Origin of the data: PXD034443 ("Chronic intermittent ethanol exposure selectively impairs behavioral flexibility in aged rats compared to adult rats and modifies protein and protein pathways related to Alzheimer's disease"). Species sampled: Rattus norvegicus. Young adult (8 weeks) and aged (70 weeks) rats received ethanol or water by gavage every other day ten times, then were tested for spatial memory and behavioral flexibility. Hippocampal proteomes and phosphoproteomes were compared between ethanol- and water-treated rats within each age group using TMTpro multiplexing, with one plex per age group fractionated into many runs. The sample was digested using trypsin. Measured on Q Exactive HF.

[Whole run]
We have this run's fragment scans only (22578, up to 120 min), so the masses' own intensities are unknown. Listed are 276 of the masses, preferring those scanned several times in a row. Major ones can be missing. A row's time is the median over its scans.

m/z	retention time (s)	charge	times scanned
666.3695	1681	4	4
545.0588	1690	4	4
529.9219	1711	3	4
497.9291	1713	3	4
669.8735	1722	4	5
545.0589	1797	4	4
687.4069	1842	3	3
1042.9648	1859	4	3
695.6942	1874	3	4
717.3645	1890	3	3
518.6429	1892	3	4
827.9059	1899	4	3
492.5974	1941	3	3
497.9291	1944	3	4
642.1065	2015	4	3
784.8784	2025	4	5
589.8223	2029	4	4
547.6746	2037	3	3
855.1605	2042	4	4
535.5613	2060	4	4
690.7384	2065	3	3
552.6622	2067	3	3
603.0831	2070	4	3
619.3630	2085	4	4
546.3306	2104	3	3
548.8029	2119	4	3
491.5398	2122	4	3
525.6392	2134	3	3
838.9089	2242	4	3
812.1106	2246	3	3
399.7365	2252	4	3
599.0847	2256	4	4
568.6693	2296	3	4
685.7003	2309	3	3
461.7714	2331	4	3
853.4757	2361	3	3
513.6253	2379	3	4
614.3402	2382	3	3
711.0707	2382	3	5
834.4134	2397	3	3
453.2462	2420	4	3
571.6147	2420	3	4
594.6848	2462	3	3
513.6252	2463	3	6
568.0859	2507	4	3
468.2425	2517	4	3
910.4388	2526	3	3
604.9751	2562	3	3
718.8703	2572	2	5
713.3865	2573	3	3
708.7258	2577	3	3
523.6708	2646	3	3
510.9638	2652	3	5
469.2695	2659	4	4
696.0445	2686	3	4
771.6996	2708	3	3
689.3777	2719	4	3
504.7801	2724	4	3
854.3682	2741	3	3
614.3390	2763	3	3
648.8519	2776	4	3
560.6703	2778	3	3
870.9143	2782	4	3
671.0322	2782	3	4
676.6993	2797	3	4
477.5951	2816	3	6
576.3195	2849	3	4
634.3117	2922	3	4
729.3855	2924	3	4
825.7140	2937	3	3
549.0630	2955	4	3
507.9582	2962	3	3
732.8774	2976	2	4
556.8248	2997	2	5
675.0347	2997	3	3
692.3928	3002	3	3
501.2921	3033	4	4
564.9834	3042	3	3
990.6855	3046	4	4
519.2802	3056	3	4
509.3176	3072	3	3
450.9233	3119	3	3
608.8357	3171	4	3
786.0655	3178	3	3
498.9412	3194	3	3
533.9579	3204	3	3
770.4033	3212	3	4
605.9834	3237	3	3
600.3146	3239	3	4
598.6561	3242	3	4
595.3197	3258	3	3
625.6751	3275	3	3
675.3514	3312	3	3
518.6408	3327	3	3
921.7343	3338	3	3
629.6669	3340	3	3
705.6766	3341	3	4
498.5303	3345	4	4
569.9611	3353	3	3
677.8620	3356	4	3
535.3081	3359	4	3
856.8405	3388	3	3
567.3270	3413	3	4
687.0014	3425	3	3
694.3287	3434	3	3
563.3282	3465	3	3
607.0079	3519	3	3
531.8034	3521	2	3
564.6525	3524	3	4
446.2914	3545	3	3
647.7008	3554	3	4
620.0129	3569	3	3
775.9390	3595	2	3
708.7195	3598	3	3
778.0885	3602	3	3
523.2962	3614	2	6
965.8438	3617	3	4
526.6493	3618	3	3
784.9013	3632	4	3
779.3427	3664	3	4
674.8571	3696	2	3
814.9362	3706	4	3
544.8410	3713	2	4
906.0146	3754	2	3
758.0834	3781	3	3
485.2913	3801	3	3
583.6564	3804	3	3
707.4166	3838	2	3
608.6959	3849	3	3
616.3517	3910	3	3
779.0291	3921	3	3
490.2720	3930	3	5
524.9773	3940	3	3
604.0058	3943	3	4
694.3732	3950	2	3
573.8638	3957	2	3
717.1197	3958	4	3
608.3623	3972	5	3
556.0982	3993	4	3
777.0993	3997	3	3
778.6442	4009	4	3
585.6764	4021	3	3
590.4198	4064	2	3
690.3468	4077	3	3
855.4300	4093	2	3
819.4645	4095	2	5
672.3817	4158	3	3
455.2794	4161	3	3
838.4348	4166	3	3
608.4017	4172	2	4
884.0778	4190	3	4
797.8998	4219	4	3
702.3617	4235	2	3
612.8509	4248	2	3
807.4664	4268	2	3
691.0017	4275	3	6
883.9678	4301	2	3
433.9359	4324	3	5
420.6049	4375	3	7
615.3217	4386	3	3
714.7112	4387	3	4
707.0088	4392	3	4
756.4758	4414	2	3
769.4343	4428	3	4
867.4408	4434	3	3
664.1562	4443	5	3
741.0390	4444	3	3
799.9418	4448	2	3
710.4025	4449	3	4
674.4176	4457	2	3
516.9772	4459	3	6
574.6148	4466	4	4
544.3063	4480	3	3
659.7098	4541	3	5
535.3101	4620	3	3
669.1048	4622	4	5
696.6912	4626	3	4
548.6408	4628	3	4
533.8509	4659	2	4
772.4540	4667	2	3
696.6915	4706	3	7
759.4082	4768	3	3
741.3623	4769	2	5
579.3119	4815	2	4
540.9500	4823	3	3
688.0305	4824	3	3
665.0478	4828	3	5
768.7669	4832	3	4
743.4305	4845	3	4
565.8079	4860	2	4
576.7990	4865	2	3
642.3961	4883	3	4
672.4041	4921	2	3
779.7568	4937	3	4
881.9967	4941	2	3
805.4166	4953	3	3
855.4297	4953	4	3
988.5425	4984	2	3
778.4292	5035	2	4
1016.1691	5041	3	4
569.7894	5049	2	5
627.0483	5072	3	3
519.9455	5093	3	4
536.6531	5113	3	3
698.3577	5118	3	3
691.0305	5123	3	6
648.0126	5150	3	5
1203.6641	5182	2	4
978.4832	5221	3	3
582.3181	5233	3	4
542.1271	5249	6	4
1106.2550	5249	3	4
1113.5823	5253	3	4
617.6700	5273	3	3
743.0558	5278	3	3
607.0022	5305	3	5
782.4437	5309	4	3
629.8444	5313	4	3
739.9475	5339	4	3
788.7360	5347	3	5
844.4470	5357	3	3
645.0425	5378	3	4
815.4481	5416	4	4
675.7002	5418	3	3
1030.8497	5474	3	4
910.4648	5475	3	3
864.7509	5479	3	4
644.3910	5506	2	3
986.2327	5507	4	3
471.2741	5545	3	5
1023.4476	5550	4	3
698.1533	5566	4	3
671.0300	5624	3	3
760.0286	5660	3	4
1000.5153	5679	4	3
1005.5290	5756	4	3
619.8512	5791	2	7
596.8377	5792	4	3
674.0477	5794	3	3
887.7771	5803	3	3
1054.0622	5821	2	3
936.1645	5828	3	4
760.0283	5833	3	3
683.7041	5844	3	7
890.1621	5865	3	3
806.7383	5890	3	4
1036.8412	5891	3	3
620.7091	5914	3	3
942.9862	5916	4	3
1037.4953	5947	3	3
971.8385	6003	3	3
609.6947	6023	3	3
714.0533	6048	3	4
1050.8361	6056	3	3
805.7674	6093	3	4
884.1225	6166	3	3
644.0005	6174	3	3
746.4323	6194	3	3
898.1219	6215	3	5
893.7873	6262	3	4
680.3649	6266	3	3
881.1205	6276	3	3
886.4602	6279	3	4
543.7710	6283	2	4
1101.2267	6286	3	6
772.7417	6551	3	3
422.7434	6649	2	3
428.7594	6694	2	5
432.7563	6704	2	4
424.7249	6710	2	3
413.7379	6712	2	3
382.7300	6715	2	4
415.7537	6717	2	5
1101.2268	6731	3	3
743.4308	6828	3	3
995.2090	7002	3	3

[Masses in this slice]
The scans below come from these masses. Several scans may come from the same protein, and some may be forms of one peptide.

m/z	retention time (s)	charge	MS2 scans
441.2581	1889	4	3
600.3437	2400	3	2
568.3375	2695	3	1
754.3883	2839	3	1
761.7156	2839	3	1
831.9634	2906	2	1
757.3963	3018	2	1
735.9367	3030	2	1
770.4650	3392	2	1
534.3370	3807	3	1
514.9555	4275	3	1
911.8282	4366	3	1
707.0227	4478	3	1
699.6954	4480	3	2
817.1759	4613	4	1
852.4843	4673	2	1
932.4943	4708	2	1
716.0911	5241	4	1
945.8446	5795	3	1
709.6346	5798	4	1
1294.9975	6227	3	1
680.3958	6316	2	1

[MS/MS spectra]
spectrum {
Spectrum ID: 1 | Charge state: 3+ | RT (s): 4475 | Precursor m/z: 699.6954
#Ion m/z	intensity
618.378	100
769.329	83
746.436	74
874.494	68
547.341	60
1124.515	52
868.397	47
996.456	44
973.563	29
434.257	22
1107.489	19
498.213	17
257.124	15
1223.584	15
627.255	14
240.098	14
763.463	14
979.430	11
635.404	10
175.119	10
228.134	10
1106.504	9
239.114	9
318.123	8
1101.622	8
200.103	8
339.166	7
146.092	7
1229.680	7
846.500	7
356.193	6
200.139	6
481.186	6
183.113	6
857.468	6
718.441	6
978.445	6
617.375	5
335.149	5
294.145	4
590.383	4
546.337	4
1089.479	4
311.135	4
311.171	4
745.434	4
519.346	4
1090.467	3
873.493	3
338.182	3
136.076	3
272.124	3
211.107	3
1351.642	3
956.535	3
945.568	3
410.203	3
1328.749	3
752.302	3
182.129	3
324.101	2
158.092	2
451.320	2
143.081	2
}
Top candidate: (tmtpro)-ELAQQVQQVAAEYC(cam)R
Match confidence: firm
From: Probable ATP-dependent RNA helicase DDX5 (Ddx5, A0A8I6G4Y3)
Explained peaks: {"136.076": "imm Y", "143.081": "int(AA)", "158.092": "y1-17", "175.119": "y1", "200.103": "int(AQ)", "200.139": "int(QV-28)", "228.134": "int(QV)", "257.124": "int(QQ)", "272.124": "int(AAE)", "318.123": "y2-17", "324.101": "int(YC(cam))", "335.149": "y2", "356.193": "int(QQV)", "434.257": "b1", "481.186": "y3-17", "498.213": "y3", "519.346": "a2", "547.341": "b2", "590.383": "a3", "618.378": "b3", "627.255": "y4", "718.441": "a4", "746.436": "b4", "752.302": "y6-17", "769.329": "y6", "846.500": "a5", "857.468": "b5-17", "868.397": "y7", "874.494": "b5", "945.568": "a6", "956.535": "b6-17", "973.563": "b6", "978.445": "y8-18", "979.430": "y8-17", "996.456": "y8", "1101.622": "b7", "1106.504": "y9-18", "1107.489": "y9-17", "1124.515": "y9", "1223.584": "y10", "1229.680": "b8", "1328.749": "b9", "1351.642": "y11"}

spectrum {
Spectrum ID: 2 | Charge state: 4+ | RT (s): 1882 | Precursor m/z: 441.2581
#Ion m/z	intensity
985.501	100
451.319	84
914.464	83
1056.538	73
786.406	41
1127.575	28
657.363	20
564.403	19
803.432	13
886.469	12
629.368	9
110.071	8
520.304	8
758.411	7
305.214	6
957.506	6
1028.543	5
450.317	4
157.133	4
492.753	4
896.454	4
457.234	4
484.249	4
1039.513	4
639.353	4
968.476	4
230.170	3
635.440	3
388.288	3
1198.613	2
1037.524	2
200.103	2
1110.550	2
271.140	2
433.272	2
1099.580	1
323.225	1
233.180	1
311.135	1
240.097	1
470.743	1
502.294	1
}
Top candidate: (tmtpro)-GASHEQAAAALK(tmtpro)
Match confidence: firm
From: Disks large homolog 2 (Dlg2, Q63622)
Explained peaks: {"110.071": "imm H", "200.103": "int(QA)", "271.140": "int(QAA)", "305.214": "whole tag", "433.272": "b2", "451.319": "y1", "484.249": "b7-18^2", "502.294": "b3-18", "520.304": "b3", "564.403": "y2", "629.368": "a4", "635.440": "y3", "639.353": "b4-18", "657.363": "b4", "758.411": "a5", "786.406": "b5", "886.469": "a6", "896.454": "b6-18", "914.464": "b6", "957.506": "a7", "968.476": "b7-17", "985.501": "b7", "1028.543": "a8", "1039.513": "b8-17", "1056.538": "b8", "1099.580": "a9", "1110.550": "b9-17", "1127.575": "b9", "1198.613": "b10"}

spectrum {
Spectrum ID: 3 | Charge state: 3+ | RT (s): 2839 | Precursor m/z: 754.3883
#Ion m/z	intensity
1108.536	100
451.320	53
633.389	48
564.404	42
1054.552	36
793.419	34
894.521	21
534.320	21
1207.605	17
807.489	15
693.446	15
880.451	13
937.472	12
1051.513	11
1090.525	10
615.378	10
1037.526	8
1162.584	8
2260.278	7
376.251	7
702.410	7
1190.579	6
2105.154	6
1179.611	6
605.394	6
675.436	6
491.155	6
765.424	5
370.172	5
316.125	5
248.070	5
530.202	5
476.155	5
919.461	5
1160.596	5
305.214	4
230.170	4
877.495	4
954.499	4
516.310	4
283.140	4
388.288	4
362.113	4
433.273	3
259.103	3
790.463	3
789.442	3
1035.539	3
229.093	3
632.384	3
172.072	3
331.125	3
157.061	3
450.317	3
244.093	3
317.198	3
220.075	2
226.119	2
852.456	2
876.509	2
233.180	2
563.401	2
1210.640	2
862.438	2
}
Top candidate: (tmtpro)-AGTVC(cam)SGNGVC(cam)SNELK(tmtpro)
Match confidence: firm
From: ADAM metallopeptidase domain 22 (Adam22, A0A8I5Y6E8)
Explained peaks: {"172.072": "int(GN)", "220.075": "int(C(cam)S-28)", "229.093": "int(GNG)", "244.093": "int(NE)", "248.070": "int(C(cam)S)", "259.103": "int(SGN)", "305.214": "whole tag", "316.125": "int(SGNG)", "331.125": "int(SNE)", "362.113": "int(C(cam)SN)", "376.251": "b1", "433.273": "b2", "451.320": "y1", "491.155": "int(C(cam)SNE)", "516.310": "b3-18", "534.320": "b3", "564.404": "y2", "605.394": "a4", "615.378": "b4-18", "633.389": "b4", "675.436": "y3-18", "693.446": "y3", "765.424": "a5", "790.463": "y4-17", "793.419": "b5", "807.489": "y4", "852.456": "a6", "862.438": "b6-18", "876.509": "y5-18", "877.495": "y5-17", "880.451": "b6", "894.521": "y5", "919.461": "b7-18", "937.472": "b7", "1037.526": "y6-17", "1051.513": "b8", "1054.552": "y6", "1090.525": "b9-18", "1108.536": "b9", "1179.611": "a10", "1190.579": "b10-17", "1207.605": "b10", "1210.640": "y8"}

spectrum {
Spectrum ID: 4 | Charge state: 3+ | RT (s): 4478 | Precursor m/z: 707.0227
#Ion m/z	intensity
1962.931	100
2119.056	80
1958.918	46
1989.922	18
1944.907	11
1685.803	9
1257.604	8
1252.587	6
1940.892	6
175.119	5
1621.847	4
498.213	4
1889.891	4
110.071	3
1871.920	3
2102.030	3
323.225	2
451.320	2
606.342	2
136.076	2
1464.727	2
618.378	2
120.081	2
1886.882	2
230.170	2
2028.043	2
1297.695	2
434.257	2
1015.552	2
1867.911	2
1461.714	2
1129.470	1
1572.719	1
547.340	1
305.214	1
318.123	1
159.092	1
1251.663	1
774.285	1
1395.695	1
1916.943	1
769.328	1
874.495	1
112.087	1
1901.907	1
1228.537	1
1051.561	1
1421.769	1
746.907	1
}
Top candidate: no reliable match

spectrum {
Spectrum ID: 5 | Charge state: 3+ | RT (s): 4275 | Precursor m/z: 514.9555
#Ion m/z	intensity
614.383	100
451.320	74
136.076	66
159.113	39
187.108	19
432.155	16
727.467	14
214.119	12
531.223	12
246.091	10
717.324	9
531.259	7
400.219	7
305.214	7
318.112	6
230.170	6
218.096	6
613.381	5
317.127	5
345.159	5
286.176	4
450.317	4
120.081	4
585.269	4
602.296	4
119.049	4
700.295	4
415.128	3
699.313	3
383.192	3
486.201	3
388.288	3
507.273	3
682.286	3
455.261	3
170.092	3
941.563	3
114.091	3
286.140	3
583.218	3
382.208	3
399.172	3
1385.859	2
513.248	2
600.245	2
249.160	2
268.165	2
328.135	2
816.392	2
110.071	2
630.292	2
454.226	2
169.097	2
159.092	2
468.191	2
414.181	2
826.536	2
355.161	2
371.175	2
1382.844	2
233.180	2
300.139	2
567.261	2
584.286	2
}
Top candidate: SVVNMADVIYK(tmtpro)
Match confidence: firm
From: ADAM metallopeptidase domain 22 (Adam22, A0A8I5Y6E8)
Explained peaks: {"136.076": "imm Y", "159.113": "a2", "169.097": "b2-18", "187.108": "b2", "214.119": "int(VN)", "218.096": "int(NM-28)", "246.091": "int(NM)", "268.165": "b3-18", "286.140": "int(ADV)", "286.176": "b3", "305.214": "whole tag", "317.127": "int(NMA)", "318.112": "int(MAD)", "345.159": "int(VNM)", "382.208": "b4-18", "383.192": "b4-17", "400.219": "b4", "432.155": "int(NMAD)", "451.320": "y1", "513.248": "b5-18", "531.259": "b5", "584.286": "b6-18", "585.269": "b6-17", "602.296": "b6", "614.383": "y2", "699.313": "b7-18", "700.295": "b7-17", "717.324": "b7", "727.467": "y3", "816.392": "b8", "826.536": "y4", "941.563": "y5"}

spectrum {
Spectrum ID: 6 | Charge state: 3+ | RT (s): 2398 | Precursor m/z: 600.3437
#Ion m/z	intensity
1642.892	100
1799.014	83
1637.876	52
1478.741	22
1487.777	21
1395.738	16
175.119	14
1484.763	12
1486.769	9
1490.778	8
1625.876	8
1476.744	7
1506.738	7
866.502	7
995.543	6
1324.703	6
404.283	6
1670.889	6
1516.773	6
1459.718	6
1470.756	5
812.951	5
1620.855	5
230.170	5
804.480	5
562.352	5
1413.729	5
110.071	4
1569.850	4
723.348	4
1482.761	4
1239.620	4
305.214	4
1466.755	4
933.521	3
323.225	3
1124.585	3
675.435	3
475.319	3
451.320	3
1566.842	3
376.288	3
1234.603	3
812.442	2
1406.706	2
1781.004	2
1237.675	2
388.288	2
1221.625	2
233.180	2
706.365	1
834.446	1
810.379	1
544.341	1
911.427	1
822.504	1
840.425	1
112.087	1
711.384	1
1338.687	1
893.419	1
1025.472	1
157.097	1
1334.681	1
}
Top candidate: (tmtpro)-VASLEESK(tmtpro)GDR
Match confidence: firm
From: Cytoskeleton-associated protein 4 (Ckap4, D3ZH41)
Explained peaks: {"112.087": "imm R-17", "175.119": "y1", "305.214": "whole tag", "376.288": "a1", "404.283": "b1", "475.319": "b2", "544.341": "b3-18", "562.352": "b3", "675.435": "b4", "804.480": "b5", "812.951": "b10^2", "866.502": "y5", "933.521": "b6", "995.543": "y6", "1124.585": "y7", "1237.675": "y8", "1324.703": "y9", "1395.738": "y10", "1799.014": "parent"}

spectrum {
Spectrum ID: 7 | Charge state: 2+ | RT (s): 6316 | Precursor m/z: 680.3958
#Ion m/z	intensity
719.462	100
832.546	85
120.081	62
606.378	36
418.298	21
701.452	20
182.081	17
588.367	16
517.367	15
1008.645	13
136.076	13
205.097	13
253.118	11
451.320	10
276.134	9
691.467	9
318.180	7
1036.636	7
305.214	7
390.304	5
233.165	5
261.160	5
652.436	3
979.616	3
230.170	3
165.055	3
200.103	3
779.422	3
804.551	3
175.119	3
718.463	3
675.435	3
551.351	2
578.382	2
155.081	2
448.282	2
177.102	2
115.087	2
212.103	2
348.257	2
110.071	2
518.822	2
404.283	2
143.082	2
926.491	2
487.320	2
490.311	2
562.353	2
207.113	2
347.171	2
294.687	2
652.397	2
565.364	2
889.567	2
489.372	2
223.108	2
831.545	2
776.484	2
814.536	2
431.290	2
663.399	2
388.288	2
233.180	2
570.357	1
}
Top candidate: (tmtpro)-ISTILFGAAY
Match confidence: firm
From: Aminopeptidase B (Rnpep, O09175)
Explained peaks: {"115.087": "int(AA-28)", "120.081": "imm F", "136.076": "imm Y", "143.082": "int(AA)", "177.102": "int(FG-28)", "182.081": "y1", "200.103": "int(GAA)", "205.097": "int(FG)", "233.165": "int(LF-28)", "253.118": "y2", "261.160": "int(LF)", "276.134": "int(FGA)", "305.214": "whole tag", "318.180": "int(LFG)", "347.171": "int(FGAA)", "390.304": "a1", "418.298": "b1", "487.320": "b2-18", "578.382": "a3", "588.367": "b3-18", "606.378": "b3", "691.467": "a4", "701.452": "b4-18", "719.462": "b4", "804.551": "a5", "814.536": "b5-18", "832.546": "b5", "979.616": "b6", "1008.645": "a7", "1036.636": "b7"}

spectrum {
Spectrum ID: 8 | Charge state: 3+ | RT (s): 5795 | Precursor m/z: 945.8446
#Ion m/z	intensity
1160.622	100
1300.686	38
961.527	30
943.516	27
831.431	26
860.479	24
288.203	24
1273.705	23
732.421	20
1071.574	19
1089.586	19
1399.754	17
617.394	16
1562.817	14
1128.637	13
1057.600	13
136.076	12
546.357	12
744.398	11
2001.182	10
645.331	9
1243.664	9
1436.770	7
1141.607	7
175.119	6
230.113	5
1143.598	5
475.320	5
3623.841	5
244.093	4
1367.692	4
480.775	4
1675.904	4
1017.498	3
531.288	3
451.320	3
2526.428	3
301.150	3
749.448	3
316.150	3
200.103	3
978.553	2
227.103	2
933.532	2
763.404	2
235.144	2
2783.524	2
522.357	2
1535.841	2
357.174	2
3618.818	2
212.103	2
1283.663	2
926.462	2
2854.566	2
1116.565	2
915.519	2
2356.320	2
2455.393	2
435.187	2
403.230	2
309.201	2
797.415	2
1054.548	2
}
Top candidate: (tmtpro)-GLAADQTQALYVGDAILSVNGADLR
Match confidence: firm
From: Beta-1-syntrophin (Sntb1, A6HRH8)
Explained peaks: {"136.076": "imm Y", "175.119": "y1", "200.103": "int(QA)", "212.103": "int(QT-18)", "230.113": "int(QT)", "244.093": "int(DQ)", "288.203": "y2", "301.150": "int(TQA)", "357.174": "int(GDAI)", "403.230": "y3", "435.187": "int(YVGD)", "475.320": "b2", "531.288": "y5", "546.357": "b3", "617.394": "b4", "645.331": "y6", "732.421": "b5", "744.398": "y7", "831.431": "y8", "860.479": "b6", "933.532": "a7", "943.516": "b7-18", "961.527": "b7", "1057.600": "y10", "1071.574": "b8-18", "1089.586": "b8", "1128.637": "y11", "1143.598": "b9-17", "1160.622": "b9", "1243.664": "y12", "1273.705": "b10", "1283.663": "y13-17", "1300.686": "y13", "1399.754": "y14", "1436.770": "b11", "1535.841": "b12", "1562.817": "y15", "1675.904": "y16"}

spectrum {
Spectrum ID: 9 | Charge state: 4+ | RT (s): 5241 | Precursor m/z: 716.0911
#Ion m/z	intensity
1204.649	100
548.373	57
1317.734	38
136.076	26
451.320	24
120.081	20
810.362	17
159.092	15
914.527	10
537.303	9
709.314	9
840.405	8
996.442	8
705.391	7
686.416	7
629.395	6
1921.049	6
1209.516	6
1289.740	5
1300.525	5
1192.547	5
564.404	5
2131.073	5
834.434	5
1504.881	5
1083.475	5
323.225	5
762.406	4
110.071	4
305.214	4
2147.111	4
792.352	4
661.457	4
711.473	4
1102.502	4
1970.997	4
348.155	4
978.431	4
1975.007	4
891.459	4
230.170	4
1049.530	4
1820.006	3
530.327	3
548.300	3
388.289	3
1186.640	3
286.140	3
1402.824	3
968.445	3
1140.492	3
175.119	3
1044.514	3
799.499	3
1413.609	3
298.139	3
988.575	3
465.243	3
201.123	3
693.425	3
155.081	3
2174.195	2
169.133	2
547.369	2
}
Top candidate: (tmtpro)-C(cam)EDTWSGC(cam)IMGDTGYYLPK(tmtpro)
Match confidence: firm
From: ADAM metallopeptidase domain 22 (Adam22, A0A8I5Y6E8)
Explained peaks: {"136.076": "imm Y", "159.092": "imm W", "305.214": "whole tag", "451.320": "y1", "465.243": "b1", "548.373": "y2", "661.457": "y3", "709.314": "b3", "792.352": "b4-18", "810.362": "b4", "968.445": "a5", "978.431": "b5-18", "996.442": "b5", "1083.475": "b6", "1140.492": "b7", "1300.525": "b8", "1413.609": "b9"}

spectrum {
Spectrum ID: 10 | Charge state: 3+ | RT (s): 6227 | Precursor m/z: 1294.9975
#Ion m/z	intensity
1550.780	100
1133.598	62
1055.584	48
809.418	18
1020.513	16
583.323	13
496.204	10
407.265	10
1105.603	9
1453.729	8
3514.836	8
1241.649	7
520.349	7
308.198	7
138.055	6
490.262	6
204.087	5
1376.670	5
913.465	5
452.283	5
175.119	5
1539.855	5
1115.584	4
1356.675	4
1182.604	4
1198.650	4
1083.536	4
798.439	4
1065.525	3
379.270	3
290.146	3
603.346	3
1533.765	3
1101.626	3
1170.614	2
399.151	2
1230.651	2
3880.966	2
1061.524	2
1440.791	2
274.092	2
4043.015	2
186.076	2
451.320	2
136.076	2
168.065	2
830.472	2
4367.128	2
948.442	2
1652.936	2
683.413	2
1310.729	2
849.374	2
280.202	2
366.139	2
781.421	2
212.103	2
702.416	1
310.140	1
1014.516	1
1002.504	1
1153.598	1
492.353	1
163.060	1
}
Top candidate: (tmtpro)-FMPEPNLPPLVLYDDTSVPPDADPQQVISIDR
Match confidence: firm
From: Glutamyl-tRNA(Gln) amidotransferase subunit B, mitochondrial (Gatb, A6J5Y1)
Explained peaks: {"136.076": "imm Y", "175.119": "y1", "212.103": "int(PN)", "290.146": "y2", "308.198": "int(LPP)", "310.140": "int(PPD)", "399.151": "int(PDAD)", "407.265": "int(PPLV)", "452.283": "b1", "490.262": "y4", "496.204": "int(PPDAD)", "520.349": "int(PPLVL)", "583.323": "b2", "603.346": "y5", "683.413": "int(PPLVLY)", "702.416": "y6", "781.421": "a4", "809.418": "b4", "830.472": "y7", "1002.504": "b6-18", "1020.513": "b6", "1055.584": "y9", "1105.603": "a7", "1115.584": "b7-18", "1133.598": "b7", "1170.614": "y10", "1230.651": "b8", "1241.649": "y11", "1356.675": "y12", "1440.791": "b10", "1453.729": "y13", "1533.765": "y14-17", "1539.855": "b11", "1550.780": "y14", "1652.936": "b12"}

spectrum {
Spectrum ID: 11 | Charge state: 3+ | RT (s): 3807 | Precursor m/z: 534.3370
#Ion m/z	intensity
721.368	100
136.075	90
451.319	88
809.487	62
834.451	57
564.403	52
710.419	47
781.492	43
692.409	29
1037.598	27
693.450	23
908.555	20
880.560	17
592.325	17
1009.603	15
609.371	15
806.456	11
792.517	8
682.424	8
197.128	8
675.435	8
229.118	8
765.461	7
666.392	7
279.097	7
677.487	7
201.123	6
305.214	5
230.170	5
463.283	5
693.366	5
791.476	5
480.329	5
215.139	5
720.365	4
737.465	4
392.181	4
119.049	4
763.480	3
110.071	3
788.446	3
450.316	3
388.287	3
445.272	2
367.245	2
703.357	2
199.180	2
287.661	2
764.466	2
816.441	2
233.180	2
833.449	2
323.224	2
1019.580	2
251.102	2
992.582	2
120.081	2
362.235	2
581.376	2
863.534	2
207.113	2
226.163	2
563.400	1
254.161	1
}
Top candidate: RPILETVVEIK(tmtpro)
Match confidence: firm
From: Disks large homolog 2 (Dlg2, Q63622)
Explained peaks: {"201.123": "int(TV)", "226.163": "y1^2", "229.118": "int(VE)", "254.161": "b2", "305.214": "whole tag", "367.245": "b3", "451.319": "y1", "480.329": "b4", "564.403": "y2", "581.376": "a5", "609.371": "b5", "675.435": "y3-18", "682.424": "a6", "692.409": "b6-18", "693.450": "y3", "710.419": "b6", "781.492": "a7", "791.476": "b7-18", "792.517": "y4", "809.487": "b7", "880.560": "a8", "908.555": "b8", "1009.603": "a9", "1019.580": "b9-18", "1037.598": "b9"}

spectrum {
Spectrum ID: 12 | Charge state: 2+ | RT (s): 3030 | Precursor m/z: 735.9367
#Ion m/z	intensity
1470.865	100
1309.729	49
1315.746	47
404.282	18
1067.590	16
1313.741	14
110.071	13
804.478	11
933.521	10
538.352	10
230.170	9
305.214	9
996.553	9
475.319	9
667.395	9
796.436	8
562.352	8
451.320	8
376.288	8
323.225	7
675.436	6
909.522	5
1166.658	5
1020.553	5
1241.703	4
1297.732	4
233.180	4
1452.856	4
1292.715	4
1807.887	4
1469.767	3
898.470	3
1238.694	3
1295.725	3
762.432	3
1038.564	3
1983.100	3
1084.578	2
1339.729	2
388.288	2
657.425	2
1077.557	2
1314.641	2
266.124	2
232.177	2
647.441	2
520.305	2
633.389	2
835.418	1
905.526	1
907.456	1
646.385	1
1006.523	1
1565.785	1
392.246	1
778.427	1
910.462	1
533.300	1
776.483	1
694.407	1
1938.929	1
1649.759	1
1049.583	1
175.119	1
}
Against scan 6, the neutral mass is about 328.15 Da lighter. Shared peaks include scan 6's b1, b2, b3, b4, b5 and b6. Moved by the same mass: that scan's y5 to 538.352 (y2 here), y6 to 667.395 (y3 here), y7 to 796.436 (y4 here), y8 to 909.522 (y5 here), y9 to 996.553 (y6 here).
Top candidate: (tmtpro)-VASLEESK(tmtpro)
Match confidence: firm
From: Cytoskeleton-associated protein 4 (Ckap4, D3ZH41)
Explained peaks: {"305.214": "whole tag", "376.288": "a1", "404.282": "b1", "451.320": "y1", "475.319": "b2", "538.352": "y2", "562.352": "b3", "647.441": "a4", "657.425": "b4-18", "667.395": "y3", "675.436": "b4", "776.483": "a5", "778.427": "y4-18", "796.436": "y4", "804.478": "b5", "905.526": "a6", "909.522": "y5", "933.521": "b6", "996.553": "y6", "1020.553": "b7", "1049.583": "y7-18", "1067.590": "y7", "1470.865": "parent"}

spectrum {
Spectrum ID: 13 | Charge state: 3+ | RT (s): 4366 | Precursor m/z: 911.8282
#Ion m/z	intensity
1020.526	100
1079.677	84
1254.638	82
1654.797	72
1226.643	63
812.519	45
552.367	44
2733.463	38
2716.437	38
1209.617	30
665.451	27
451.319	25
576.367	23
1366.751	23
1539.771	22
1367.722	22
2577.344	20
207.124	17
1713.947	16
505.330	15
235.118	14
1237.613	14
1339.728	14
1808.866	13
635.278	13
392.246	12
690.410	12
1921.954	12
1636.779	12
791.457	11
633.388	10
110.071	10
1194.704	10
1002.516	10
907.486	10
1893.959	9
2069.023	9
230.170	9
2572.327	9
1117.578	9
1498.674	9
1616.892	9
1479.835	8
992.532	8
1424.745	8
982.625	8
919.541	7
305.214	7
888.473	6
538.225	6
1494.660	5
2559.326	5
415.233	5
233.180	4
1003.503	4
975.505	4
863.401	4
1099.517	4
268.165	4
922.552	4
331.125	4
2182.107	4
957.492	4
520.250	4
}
Top candidate: (tmtpro)-SIAGGTDNPHIGDDPGIFITK(tmtpro)
Match confidence: firm
From: Disks large homolog 2 (Dlg2, Q63622)
Explained peaks: {"110.071": "imm H", "207.124": "int(PH-28)", "235.118": "int(PH)", "268.165": "int(PGI)", "305.214": "whole tag", "331.125": "int(TDN)", "392.246": "b1", "415.233": "int(PGIF)", "451.319": "y1", "505.330": "b2", "520.250": "int(PHIGD)", "552.367": "y2", "576.367": "b3", "633.388": "b4", "635.278": "int(PHIGDD)", "665.451": "y3", "690.410": "b5", "791.457": "b6", "812.519": "y4", "888.473": "b7-18", "982.625": "y6", "992.532": "a8", "1002.516": "b8-18", "1003.503": "b8-17", "1020.526": "b8", "1079.677": "y7", "1117.578": "b9", "1194.704": "y8", "1226.643": "a10", "1237.613": "b10-17", "1254.638": "b10", "1339.728": "a11", "1366.751": "y10", "1367.722": "b11", "1424.745": "b12", "1479.835": "y11", "1539.771": "b13", "1616.892": "y12", "1636.779": "b14-18", "1654.797": "b14", "1713.947": "y13", "1808.866": "b16", "1893.959": "a17", "1921.954": "b17", "2069.023": "b18", "2182.107": "b19", "2733.463": "parent"}

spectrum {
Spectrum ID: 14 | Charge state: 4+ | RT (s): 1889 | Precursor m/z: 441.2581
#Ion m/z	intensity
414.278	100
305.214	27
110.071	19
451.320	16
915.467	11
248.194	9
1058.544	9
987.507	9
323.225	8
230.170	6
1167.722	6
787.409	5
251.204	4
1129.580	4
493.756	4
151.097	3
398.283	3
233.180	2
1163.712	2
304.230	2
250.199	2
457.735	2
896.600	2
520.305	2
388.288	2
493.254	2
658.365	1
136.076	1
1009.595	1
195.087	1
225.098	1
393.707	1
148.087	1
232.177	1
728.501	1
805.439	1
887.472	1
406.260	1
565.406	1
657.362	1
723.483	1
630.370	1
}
The same precursor as scan 2 and at about the same time. The peaks in common include that scan's b3, b4 and y1.
Top candidate: (tmtpro)-GASHEQAAAALK(tmtpro)
Match confidence: firm
From: Disks large homolog 2 (Dlg2, Q63622)
Explained peaks: {"110.071": "imm H", "305.214": "whole tag", "393.707": "b5^2", "451.320": "y1", "457.735": "b6^2", "493.254": "b7^2", "520.305": "b3", "657.362": "b4"}

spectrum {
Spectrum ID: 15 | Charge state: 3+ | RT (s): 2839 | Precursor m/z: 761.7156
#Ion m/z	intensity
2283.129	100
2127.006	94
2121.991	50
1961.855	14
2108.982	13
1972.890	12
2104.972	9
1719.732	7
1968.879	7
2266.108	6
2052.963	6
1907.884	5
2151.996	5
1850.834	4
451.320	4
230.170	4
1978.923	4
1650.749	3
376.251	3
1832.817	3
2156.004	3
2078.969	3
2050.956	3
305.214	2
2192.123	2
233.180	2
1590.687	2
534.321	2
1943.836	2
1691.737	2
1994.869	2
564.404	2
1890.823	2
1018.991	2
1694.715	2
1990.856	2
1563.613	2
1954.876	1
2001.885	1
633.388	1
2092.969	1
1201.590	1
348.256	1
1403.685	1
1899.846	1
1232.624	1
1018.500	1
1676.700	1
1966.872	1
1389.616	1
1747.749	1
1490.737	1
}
Top candidate: unknown

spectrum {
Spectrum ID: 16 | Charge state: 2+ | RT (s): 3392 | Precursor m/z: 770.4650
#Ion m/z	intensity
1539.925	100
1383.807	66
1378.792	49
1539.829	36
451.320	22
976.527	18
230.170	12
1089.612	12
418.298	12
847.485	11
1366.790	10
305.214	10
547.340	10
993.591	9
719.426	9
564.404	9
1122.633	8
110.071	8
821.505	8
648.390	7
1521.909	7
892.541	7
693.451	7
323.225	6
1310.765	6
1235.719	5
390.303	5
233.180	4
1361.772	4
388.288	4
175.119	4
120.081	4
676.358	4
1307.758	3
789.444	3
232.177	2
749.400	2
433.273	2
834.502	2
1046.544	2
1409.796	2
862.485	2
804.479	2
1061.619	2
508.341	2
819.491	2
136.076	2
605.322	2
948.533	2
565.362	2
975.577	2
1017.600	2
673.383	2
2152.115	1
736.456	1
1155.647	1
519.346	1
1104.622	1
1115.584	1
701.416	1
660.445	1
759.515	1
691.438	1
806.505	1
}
Top candidate: (tmtpro)-LETAQELK(tmtpro)
Match confidence: firm
From: Nucleoporin p58/p45 (Nup58, P70581)
Explained peaks: {"305.214": "whole tag", "390.303": "a1", "418.298": "b1", "451.320": "y1", "519.346": "a2", "547.340": "b2", "564.404": "y2", "648.390": "b3", "693.451": "y3", "701.416": "b4-18", "719.426": "b4", "804.479": "y4-17", "819.491": "a5", "821.505": "y4", "847.485": "b5", "892.541": "y5", "948.533": "a6", "975.577": "y6-18", "976.527": "b6", "993.591": "y6", "1061.619": "a7", "1089.612": "b7", "1104.622": "y7-18", "1122.633": "y7", "1539.925": "parent"}

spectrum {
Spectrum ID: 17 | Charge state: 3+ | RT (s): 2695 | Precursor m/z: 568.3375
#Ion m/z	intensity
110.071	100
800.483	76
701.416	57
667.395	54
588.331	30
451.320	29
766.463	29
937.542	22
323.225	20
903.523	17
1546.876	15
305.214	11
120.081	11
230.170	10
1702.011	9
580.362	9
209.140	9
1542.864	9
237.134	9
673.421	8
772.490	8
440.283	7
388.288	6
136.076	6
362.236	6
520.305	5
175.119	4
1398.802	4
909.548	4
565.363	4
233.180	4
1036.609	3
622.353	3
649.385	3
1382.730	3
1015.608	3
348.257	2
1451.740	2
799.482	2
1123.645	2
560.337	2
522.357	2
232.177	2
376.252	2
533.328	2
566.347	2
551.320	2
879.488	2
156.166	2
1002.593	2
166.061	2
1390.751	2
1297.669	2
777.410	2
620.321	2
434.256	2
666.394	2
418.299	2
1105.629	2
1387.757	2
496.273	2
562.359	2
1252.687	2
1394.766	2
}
Top candidate: (tmtpro)-GPELVHVSEK(tmtpro)
Match confidence: firm
From: Disks large homolog 2 (Dlg2, Q63622) (or a close relative)
Explained peaks: {"110.071": "imm H", "209.140": "int(VH-28)", "237.134": "int(VH)", "305.214": "whole tag", "362.236": "b1", "451.320": "y1", "560.337": "a3", "580.362": "y2", "588.331": "b3", "649.385": "y3-18", "667.395": "y3", "673.421": "a4", "701.416": "b4", "766.463": "y4", "772.490": "a5", "800.483": "b5", "903.523": "y5", "909.548": "a6", "937.542": "b6", "1002.593": "y6", "1036.609": "b7", "1105.629": "b8-18", "1123.645": "b8", "1252.687": "b9"}

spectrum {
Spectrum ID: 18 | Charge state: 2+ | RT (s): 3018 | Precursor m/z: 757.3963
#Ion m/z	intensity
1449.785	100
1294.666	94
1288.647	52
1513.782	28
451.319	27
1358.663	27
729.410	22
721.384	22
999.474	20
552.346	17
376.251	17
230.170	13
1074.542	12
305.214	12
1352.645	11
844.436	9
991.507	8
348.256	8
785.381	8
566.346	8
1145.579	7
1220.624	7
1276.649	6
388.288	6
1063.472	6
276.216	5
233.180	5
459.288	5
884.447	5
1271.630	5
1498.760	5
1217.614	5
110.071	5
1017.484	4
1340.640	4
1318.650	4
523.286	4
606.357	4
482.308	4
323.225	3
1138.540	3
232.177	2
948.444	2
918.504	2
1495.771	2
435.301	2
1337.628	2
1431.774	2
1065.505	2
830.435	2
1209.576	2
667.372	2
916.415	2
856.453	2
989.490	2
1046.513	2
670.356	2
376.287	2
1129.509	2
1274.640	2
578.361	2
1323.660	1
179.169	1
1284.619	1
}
Top candidate: (tmtpro)-AM(ox)FDYDK(tmtpro)
Match confidence: firm
From: Disks large homolog 2 (Dlg2, Q63622)
Explained peaks: {"305.214": "whole tag", "348.256": "a1", "376.251": "b1", "451.319": "y1", "459.288": "b2-64", "523.286": "b2", "566.346": "y2", "606.357": "b3-64", "670.356": "b3", "721.384": "b4-64", "729.410": "y3", "785.381": "b4", "844.436": "y4", "884.447": "b5-64", "948.444": "b5", "991.507": "y5", "999.474": "b6-64", "1063.472": "b6", "1074.542": "y6-64", "1138.540": "y6", "1513.782": "parent"}

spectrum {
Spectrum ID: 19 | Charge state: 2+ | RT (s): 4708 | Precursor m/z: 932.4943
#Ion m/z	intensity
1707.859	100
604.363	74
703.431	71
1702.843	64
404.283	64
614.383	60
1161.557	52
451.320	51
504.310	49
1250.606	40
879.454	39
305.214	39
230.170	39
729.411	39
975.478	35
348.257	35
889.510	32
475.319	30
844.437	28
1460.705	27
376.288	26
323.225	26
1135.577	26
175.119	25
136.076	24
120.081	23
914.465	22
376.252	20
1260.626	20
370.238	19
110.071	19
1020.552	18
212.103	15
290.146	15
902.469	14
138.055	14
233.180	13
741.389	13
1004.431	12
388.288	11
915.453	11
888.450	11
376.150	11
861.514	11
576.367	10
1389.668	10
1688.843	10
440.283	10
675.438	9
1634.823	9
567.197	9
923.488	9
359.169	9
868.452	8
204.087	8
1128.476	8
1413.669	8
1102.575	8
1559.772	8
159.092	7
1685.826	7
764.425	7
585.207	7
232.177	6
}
Top candidate: (tmtpro)-VAEVWMDDYK(tmtpro)
Match confidence: firm
From: Polypeptide N-acetylgalactosaminyltransferase (Galnt17, A0A9K3Y768)
Explained peaks: {"136.076": "imm Y", "159.092": "imm W", "305.214": "whole tag", "376.288": "a1", "404.283": "b1", "451.320": "y1", "475.319": "b2", "576.367": "a3", "604.363": "b3", "614.383": "y2", "675.438": "a4", "703.431": "b4", "729.411": "y3", "844.437": "y4", "861.514": "a5", "889.510": "b5", "923.488": "parent-18^2", "975.478": "y5", "1020.552": "b6", "1135.577": "b7", "1161.557": "y6", "1250.606": "b8", "1260.626": "y7", "1389.668": "y8", "1413.669": "b9", "1460.705": "y9"}

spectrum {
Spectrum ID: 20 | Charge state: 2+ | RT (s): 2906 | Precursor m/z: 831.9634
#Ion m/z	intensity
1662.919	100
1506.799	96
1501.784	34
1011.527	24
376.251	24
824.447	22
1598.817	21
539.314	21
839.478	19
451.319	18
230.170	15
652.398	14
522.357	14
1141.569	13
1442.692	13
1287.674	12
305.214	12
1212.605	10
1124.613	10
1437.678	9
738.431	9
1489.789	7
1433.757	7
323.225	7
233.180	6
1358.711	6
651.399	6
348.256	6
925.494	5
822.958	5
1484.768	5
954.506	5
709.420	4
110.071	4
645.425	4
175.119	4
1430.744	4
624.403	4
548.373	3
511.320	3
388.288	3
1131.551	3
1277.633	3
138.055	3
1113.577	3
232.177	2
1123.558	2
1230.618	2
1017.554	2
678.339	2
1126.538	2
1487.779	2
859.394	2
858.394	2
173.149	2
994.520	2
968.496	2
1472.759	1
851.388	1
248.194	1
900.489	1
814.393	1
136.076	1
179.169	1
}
Top candidate: (tmtpro)-AYLGDTSEAK(tmtpro)
Match confidence: firm
From: GRB10 interacting GYF protein 2 (Gigyf2, A0A096MKC0)
Explained peaks: {"136.076": "imm Y", "305.214": "whole tag", "348.256": "a1", "376.251": "b1", "451.319": "y1", "511.320": "a2", "522.357": "y2", "539.314": "b2", "624.403": "a3", "651.399": "y3", "652.398": "b3", "709.420": "b4", "738.431": "y4", "822.958": "parent-18^2", "824.447": "b5", "839.478": "y5", "925.494": "b6", "954.506": "y6", "994.520": "b7-18", "1011.527": "y7", "1113.577": "a8", "1123.558": "b8-18", "1124.613": "y8", "1141.569": "b8", "1212.605": "b9", "1287.674": "y9", "1662.919": "parent"}

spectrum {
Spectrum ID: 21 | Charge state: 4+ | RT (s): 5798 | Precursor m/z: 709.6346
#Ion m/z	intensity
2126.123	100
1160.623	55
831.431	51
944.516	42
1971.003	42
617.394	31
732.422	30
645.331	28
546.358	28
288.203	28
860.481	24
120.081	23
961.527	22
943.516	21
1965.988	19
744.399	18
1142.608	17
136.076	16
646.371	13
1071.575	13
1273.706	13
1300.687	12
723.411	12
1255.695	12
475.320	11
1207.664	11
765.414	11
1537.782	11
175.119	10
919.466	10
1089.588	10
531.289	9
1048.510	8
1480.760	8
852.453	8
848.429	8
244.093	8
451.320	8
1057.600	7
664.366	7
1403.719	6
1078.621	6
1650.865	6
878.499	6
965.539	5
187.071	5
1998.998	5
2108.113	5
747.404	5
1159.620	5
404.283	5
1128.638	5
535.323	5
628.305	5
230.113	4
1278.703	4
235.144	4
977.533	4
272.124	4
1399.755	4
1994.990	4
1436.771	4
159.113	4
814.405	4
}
Same neutral mass as scan 8, at another charge and at about the same time. Shared peaks include that scan's y5, y6, y7, y8, y10, y11, y13 and y14.
Top candidate: (tmtpro)-GLAADQTQALYVGDAILSVNGADLR
Match confidence: firm
From: Beta-1-syntrophin (Sntb1, A6HRH8)
Explained peaks: {"136.076": "imm Y", "175.119": "y1", "187.071": "int(AD)", "230.113": "int(QT)", "244.093": "int(DQ)", "272.124": "int(VGD)", "288.203": "y2", "475.320": "b2", "531.289": "y5", "546.358": "b3", "617.394": "b4", "628.305": "y6-17", "645.331": "y6", "732.422": "b5", "744.399": "y7", "814.405": "y8-17", "831.431": "y8", "860.481": "b6", "943.516": "b7-18", "944.516": "y9", "961.527": "b7", "1057.600": "y10", "1071.575": "b8-18", "1089.588": "b8", "1128.638": "y11", "1142.608": "b9-18", "1160.623": "b9", "1255.695": "b10-18", "1273.706": "b10", "1300.687": "y13", "1399.755": "y14", "1436.771": "b11"}

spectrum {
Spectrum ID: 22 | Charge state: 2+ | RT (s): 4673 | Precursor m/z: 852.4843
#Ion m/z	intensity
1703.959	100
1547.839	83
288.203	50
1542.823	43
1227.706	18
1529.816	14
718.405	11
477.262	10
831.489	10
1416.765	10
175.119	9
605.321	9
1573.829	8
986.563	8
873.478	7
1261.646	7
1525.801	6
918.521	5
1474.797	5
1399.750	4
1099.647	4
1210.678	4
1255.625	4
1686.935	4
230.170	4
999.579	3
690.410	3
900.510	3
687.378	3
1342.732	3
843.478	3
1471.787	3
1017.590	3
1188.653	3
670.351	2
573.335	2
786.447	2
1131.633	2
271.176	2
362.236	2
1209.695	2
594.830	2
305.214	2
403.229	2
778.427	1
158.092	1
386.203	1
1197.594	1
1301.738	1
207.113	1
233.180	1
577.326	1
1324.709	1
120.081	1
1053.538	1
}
Top candidate: (tmtpro)-GDQILSVNGIDLR
Match confidence: firm
From: Disks large homolog 2 (Dlg2, Q63622)
Explained peaks: {"158.092": "y1-17", "175.119": "y1", "271.176": "y2-17", "288.203": "y2", "305.214": "whole tag", "362.236": "b1", "386.203": "y3-17", "403.229": "y3", "477.262": "b2", "573.335": "y5", "577.326": "a3", "605.321": "b3", "670.351": "y6-17", "687.378": "y6", "690.410": "a4", "718.405": "b4", "786.447": "y7", "831.489": "b5", "843.478": "parent-18^2", "873.478": "y8", "900.510": "b6-18", "918.521": "b6", "986.563": "y9", "999.579": "b7-18", "1017.590": "b7", "1099.647": "y10", "1131.633": "b8", "1188.653": "b9", "1209.695": "y11-18", "1210.678": "y11-17", "1227.706": "y11", "1301.738": "b10", "1342.732": "y12", "1399.750": "b11-17", "1416.765": "b11", "1703.959": "parent"}

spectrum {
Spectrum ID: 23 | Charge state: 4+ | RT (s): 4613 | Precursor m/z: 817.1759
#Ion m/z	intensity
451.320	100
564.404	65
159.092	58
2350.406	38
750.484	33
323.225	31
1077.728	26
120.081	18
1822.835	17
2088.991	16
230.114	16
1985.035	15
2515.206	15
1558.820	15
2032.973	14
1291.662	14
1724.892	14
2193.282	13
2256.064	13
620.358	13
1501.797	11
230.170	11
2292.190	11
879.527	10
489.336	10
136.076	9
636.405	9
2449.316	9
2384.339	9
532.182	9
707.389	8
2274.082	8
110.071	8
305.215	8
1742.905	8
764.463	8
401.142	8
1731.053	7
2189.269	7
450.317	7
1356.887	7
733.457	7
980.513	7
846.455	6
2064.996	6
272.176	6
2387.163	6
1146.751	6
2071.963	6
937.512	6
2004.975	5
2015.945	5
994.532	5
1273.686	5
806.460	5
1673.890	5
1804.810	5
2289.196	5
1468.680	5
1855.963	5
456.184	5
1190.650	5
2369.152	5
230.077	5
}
Top candidate: (tmtpro)-DNGNMPDVPSHPQEPLGPSLEWLK(tmtpro)
Match confidence: tentative
Other candidates: (tmtpro)-DNGNMPDVPSHPQEPLGPSLEWIK(tmtpro), tentative
The I/L forms fit the peaks equally well.
From: NADH dehydrogenase [ubiquinone] 1 alpha subcomplex subunit 3 (Ndufa3, A0ABK0M3U7)
Explained peaks, assuming the first: {"110.071": "imm H", "159.092": "imm W", "305.215": "whole tag", "451.320": "y1", "564.404": "y2", "733.457": "y3-17", "750.484": "y3", "879.527": "y4", "1468.680": "b11", "1804.810": "b14-18", "1822.835": "b14", "2004.975": "a16", "2015.945": "b16-17", "2032.973": "b16", "2256.064": "b19-18", "2274.082": "b19", "2369.152": "b20-18", "2387.163": "b20"}

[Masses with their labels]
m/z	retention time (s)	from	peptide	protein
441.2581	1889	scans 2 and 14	(tmtpro)-GASHEQAAAALK(tmtpro)	Dlg2
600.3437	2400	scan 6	(tmtpro)-VASLEESK(tmtpro)GDR	Ckap4
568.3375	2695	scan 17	(tmtpro)-GPELVHVSEK(tmtpro)	Dlg2 (or a close relative)
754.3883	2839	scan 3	(tmtpro)-AGTVC(cam)SGNGVC(cam)SNELK(tmtpro)	Adam22
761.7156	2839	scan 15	unknown	-
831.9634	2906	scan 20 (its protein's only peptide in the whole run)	(tmtpro)-AYLGDTSEAK(tmtpro)	Gigyf2 (rests on one peptide)
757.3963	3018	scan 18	(tmtpro)-AM(ox)FDYDK(tmtpro)	Dlg2
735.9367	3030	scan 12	(tmtpro)-VASLEESK(tmtpro)	Ckap4
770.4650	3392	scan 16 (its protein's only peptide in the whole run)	(tmtpro)-LETAQELK(tmtpro)	Nup58 (rests on one peptide)
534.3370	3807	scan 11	RPILETVVEIK(tmtpro)	Dlg2
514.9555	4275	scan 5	SVVNMADVIYK(tmtpro)	Adam22
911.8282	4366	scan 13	(tmtpro)-SIAGGTDNPHIGDDPGIFITK(tmtpro)	Dlg2
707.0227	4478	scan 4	unknown	-
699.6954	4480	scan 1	(tmtpro)-ELAQQVQQVAAEYC(cam)R	Ddx5
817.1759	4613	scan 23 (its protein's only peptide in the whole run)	(tmtpro)-DNGNMPDVPSHPQEPLGPSLEWLK(tmtpro) (I or L uncertain)	Ndufa3 (rests on one peptide)
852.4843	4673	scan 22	(tmtpro)-GDQILSVNGIDLR	Dlg2
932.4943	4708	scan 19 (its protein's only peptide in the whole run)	(tmtpro)-VAEVWMDDYK(tmtpro)	Galnt17 (rests on one peptide)
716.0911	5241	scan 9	(tmtpro)-C(cam)EDTWSGC(cam)IMGDTGYYLPK(tmtpro)	Adam22
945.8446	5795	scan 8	(tmtpro)-GLAADQTQALYVGDAILSVNGADLR	Sntb1
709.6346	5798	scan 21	(tmtpro)-GLAADQTQALYVGDAILSVNGADLR	Sntb1
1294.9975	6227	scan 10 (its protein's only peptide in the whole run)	(tmtpro)-FMPEPNLPPLVLYDDTSVPPDADPQQVISIDR	Gatb (rests on one peptide)
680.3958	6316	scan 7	(tmtpro)-ISTILFGAAY	Rnpep

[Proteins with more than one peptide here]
- Scans 2, 11, 13, 14, 17, 18 and 22: 6 peptides of Disks large homolog 2 (Dlg2, Q63622). These scans cover residues 38-47, 111-131, 185-195, 464-488 and 543-549 of its 852 residues. 1 of the peptides could also come from a close relative.
- Scans 3, 5 and 9: 3 peptides of ADAM metallopeptidase domain 22 (Adam22, A0A8I5Y6E8). These scans cover residues 265-275, 391-409 and 681-696 of its 967 residues.
- Scans 6 and 12: 2 peptides of Cytoskeleton-associated protein 4 (Ckap4, D3ZH41). These scans cover residues 252-262 of its 575 residues.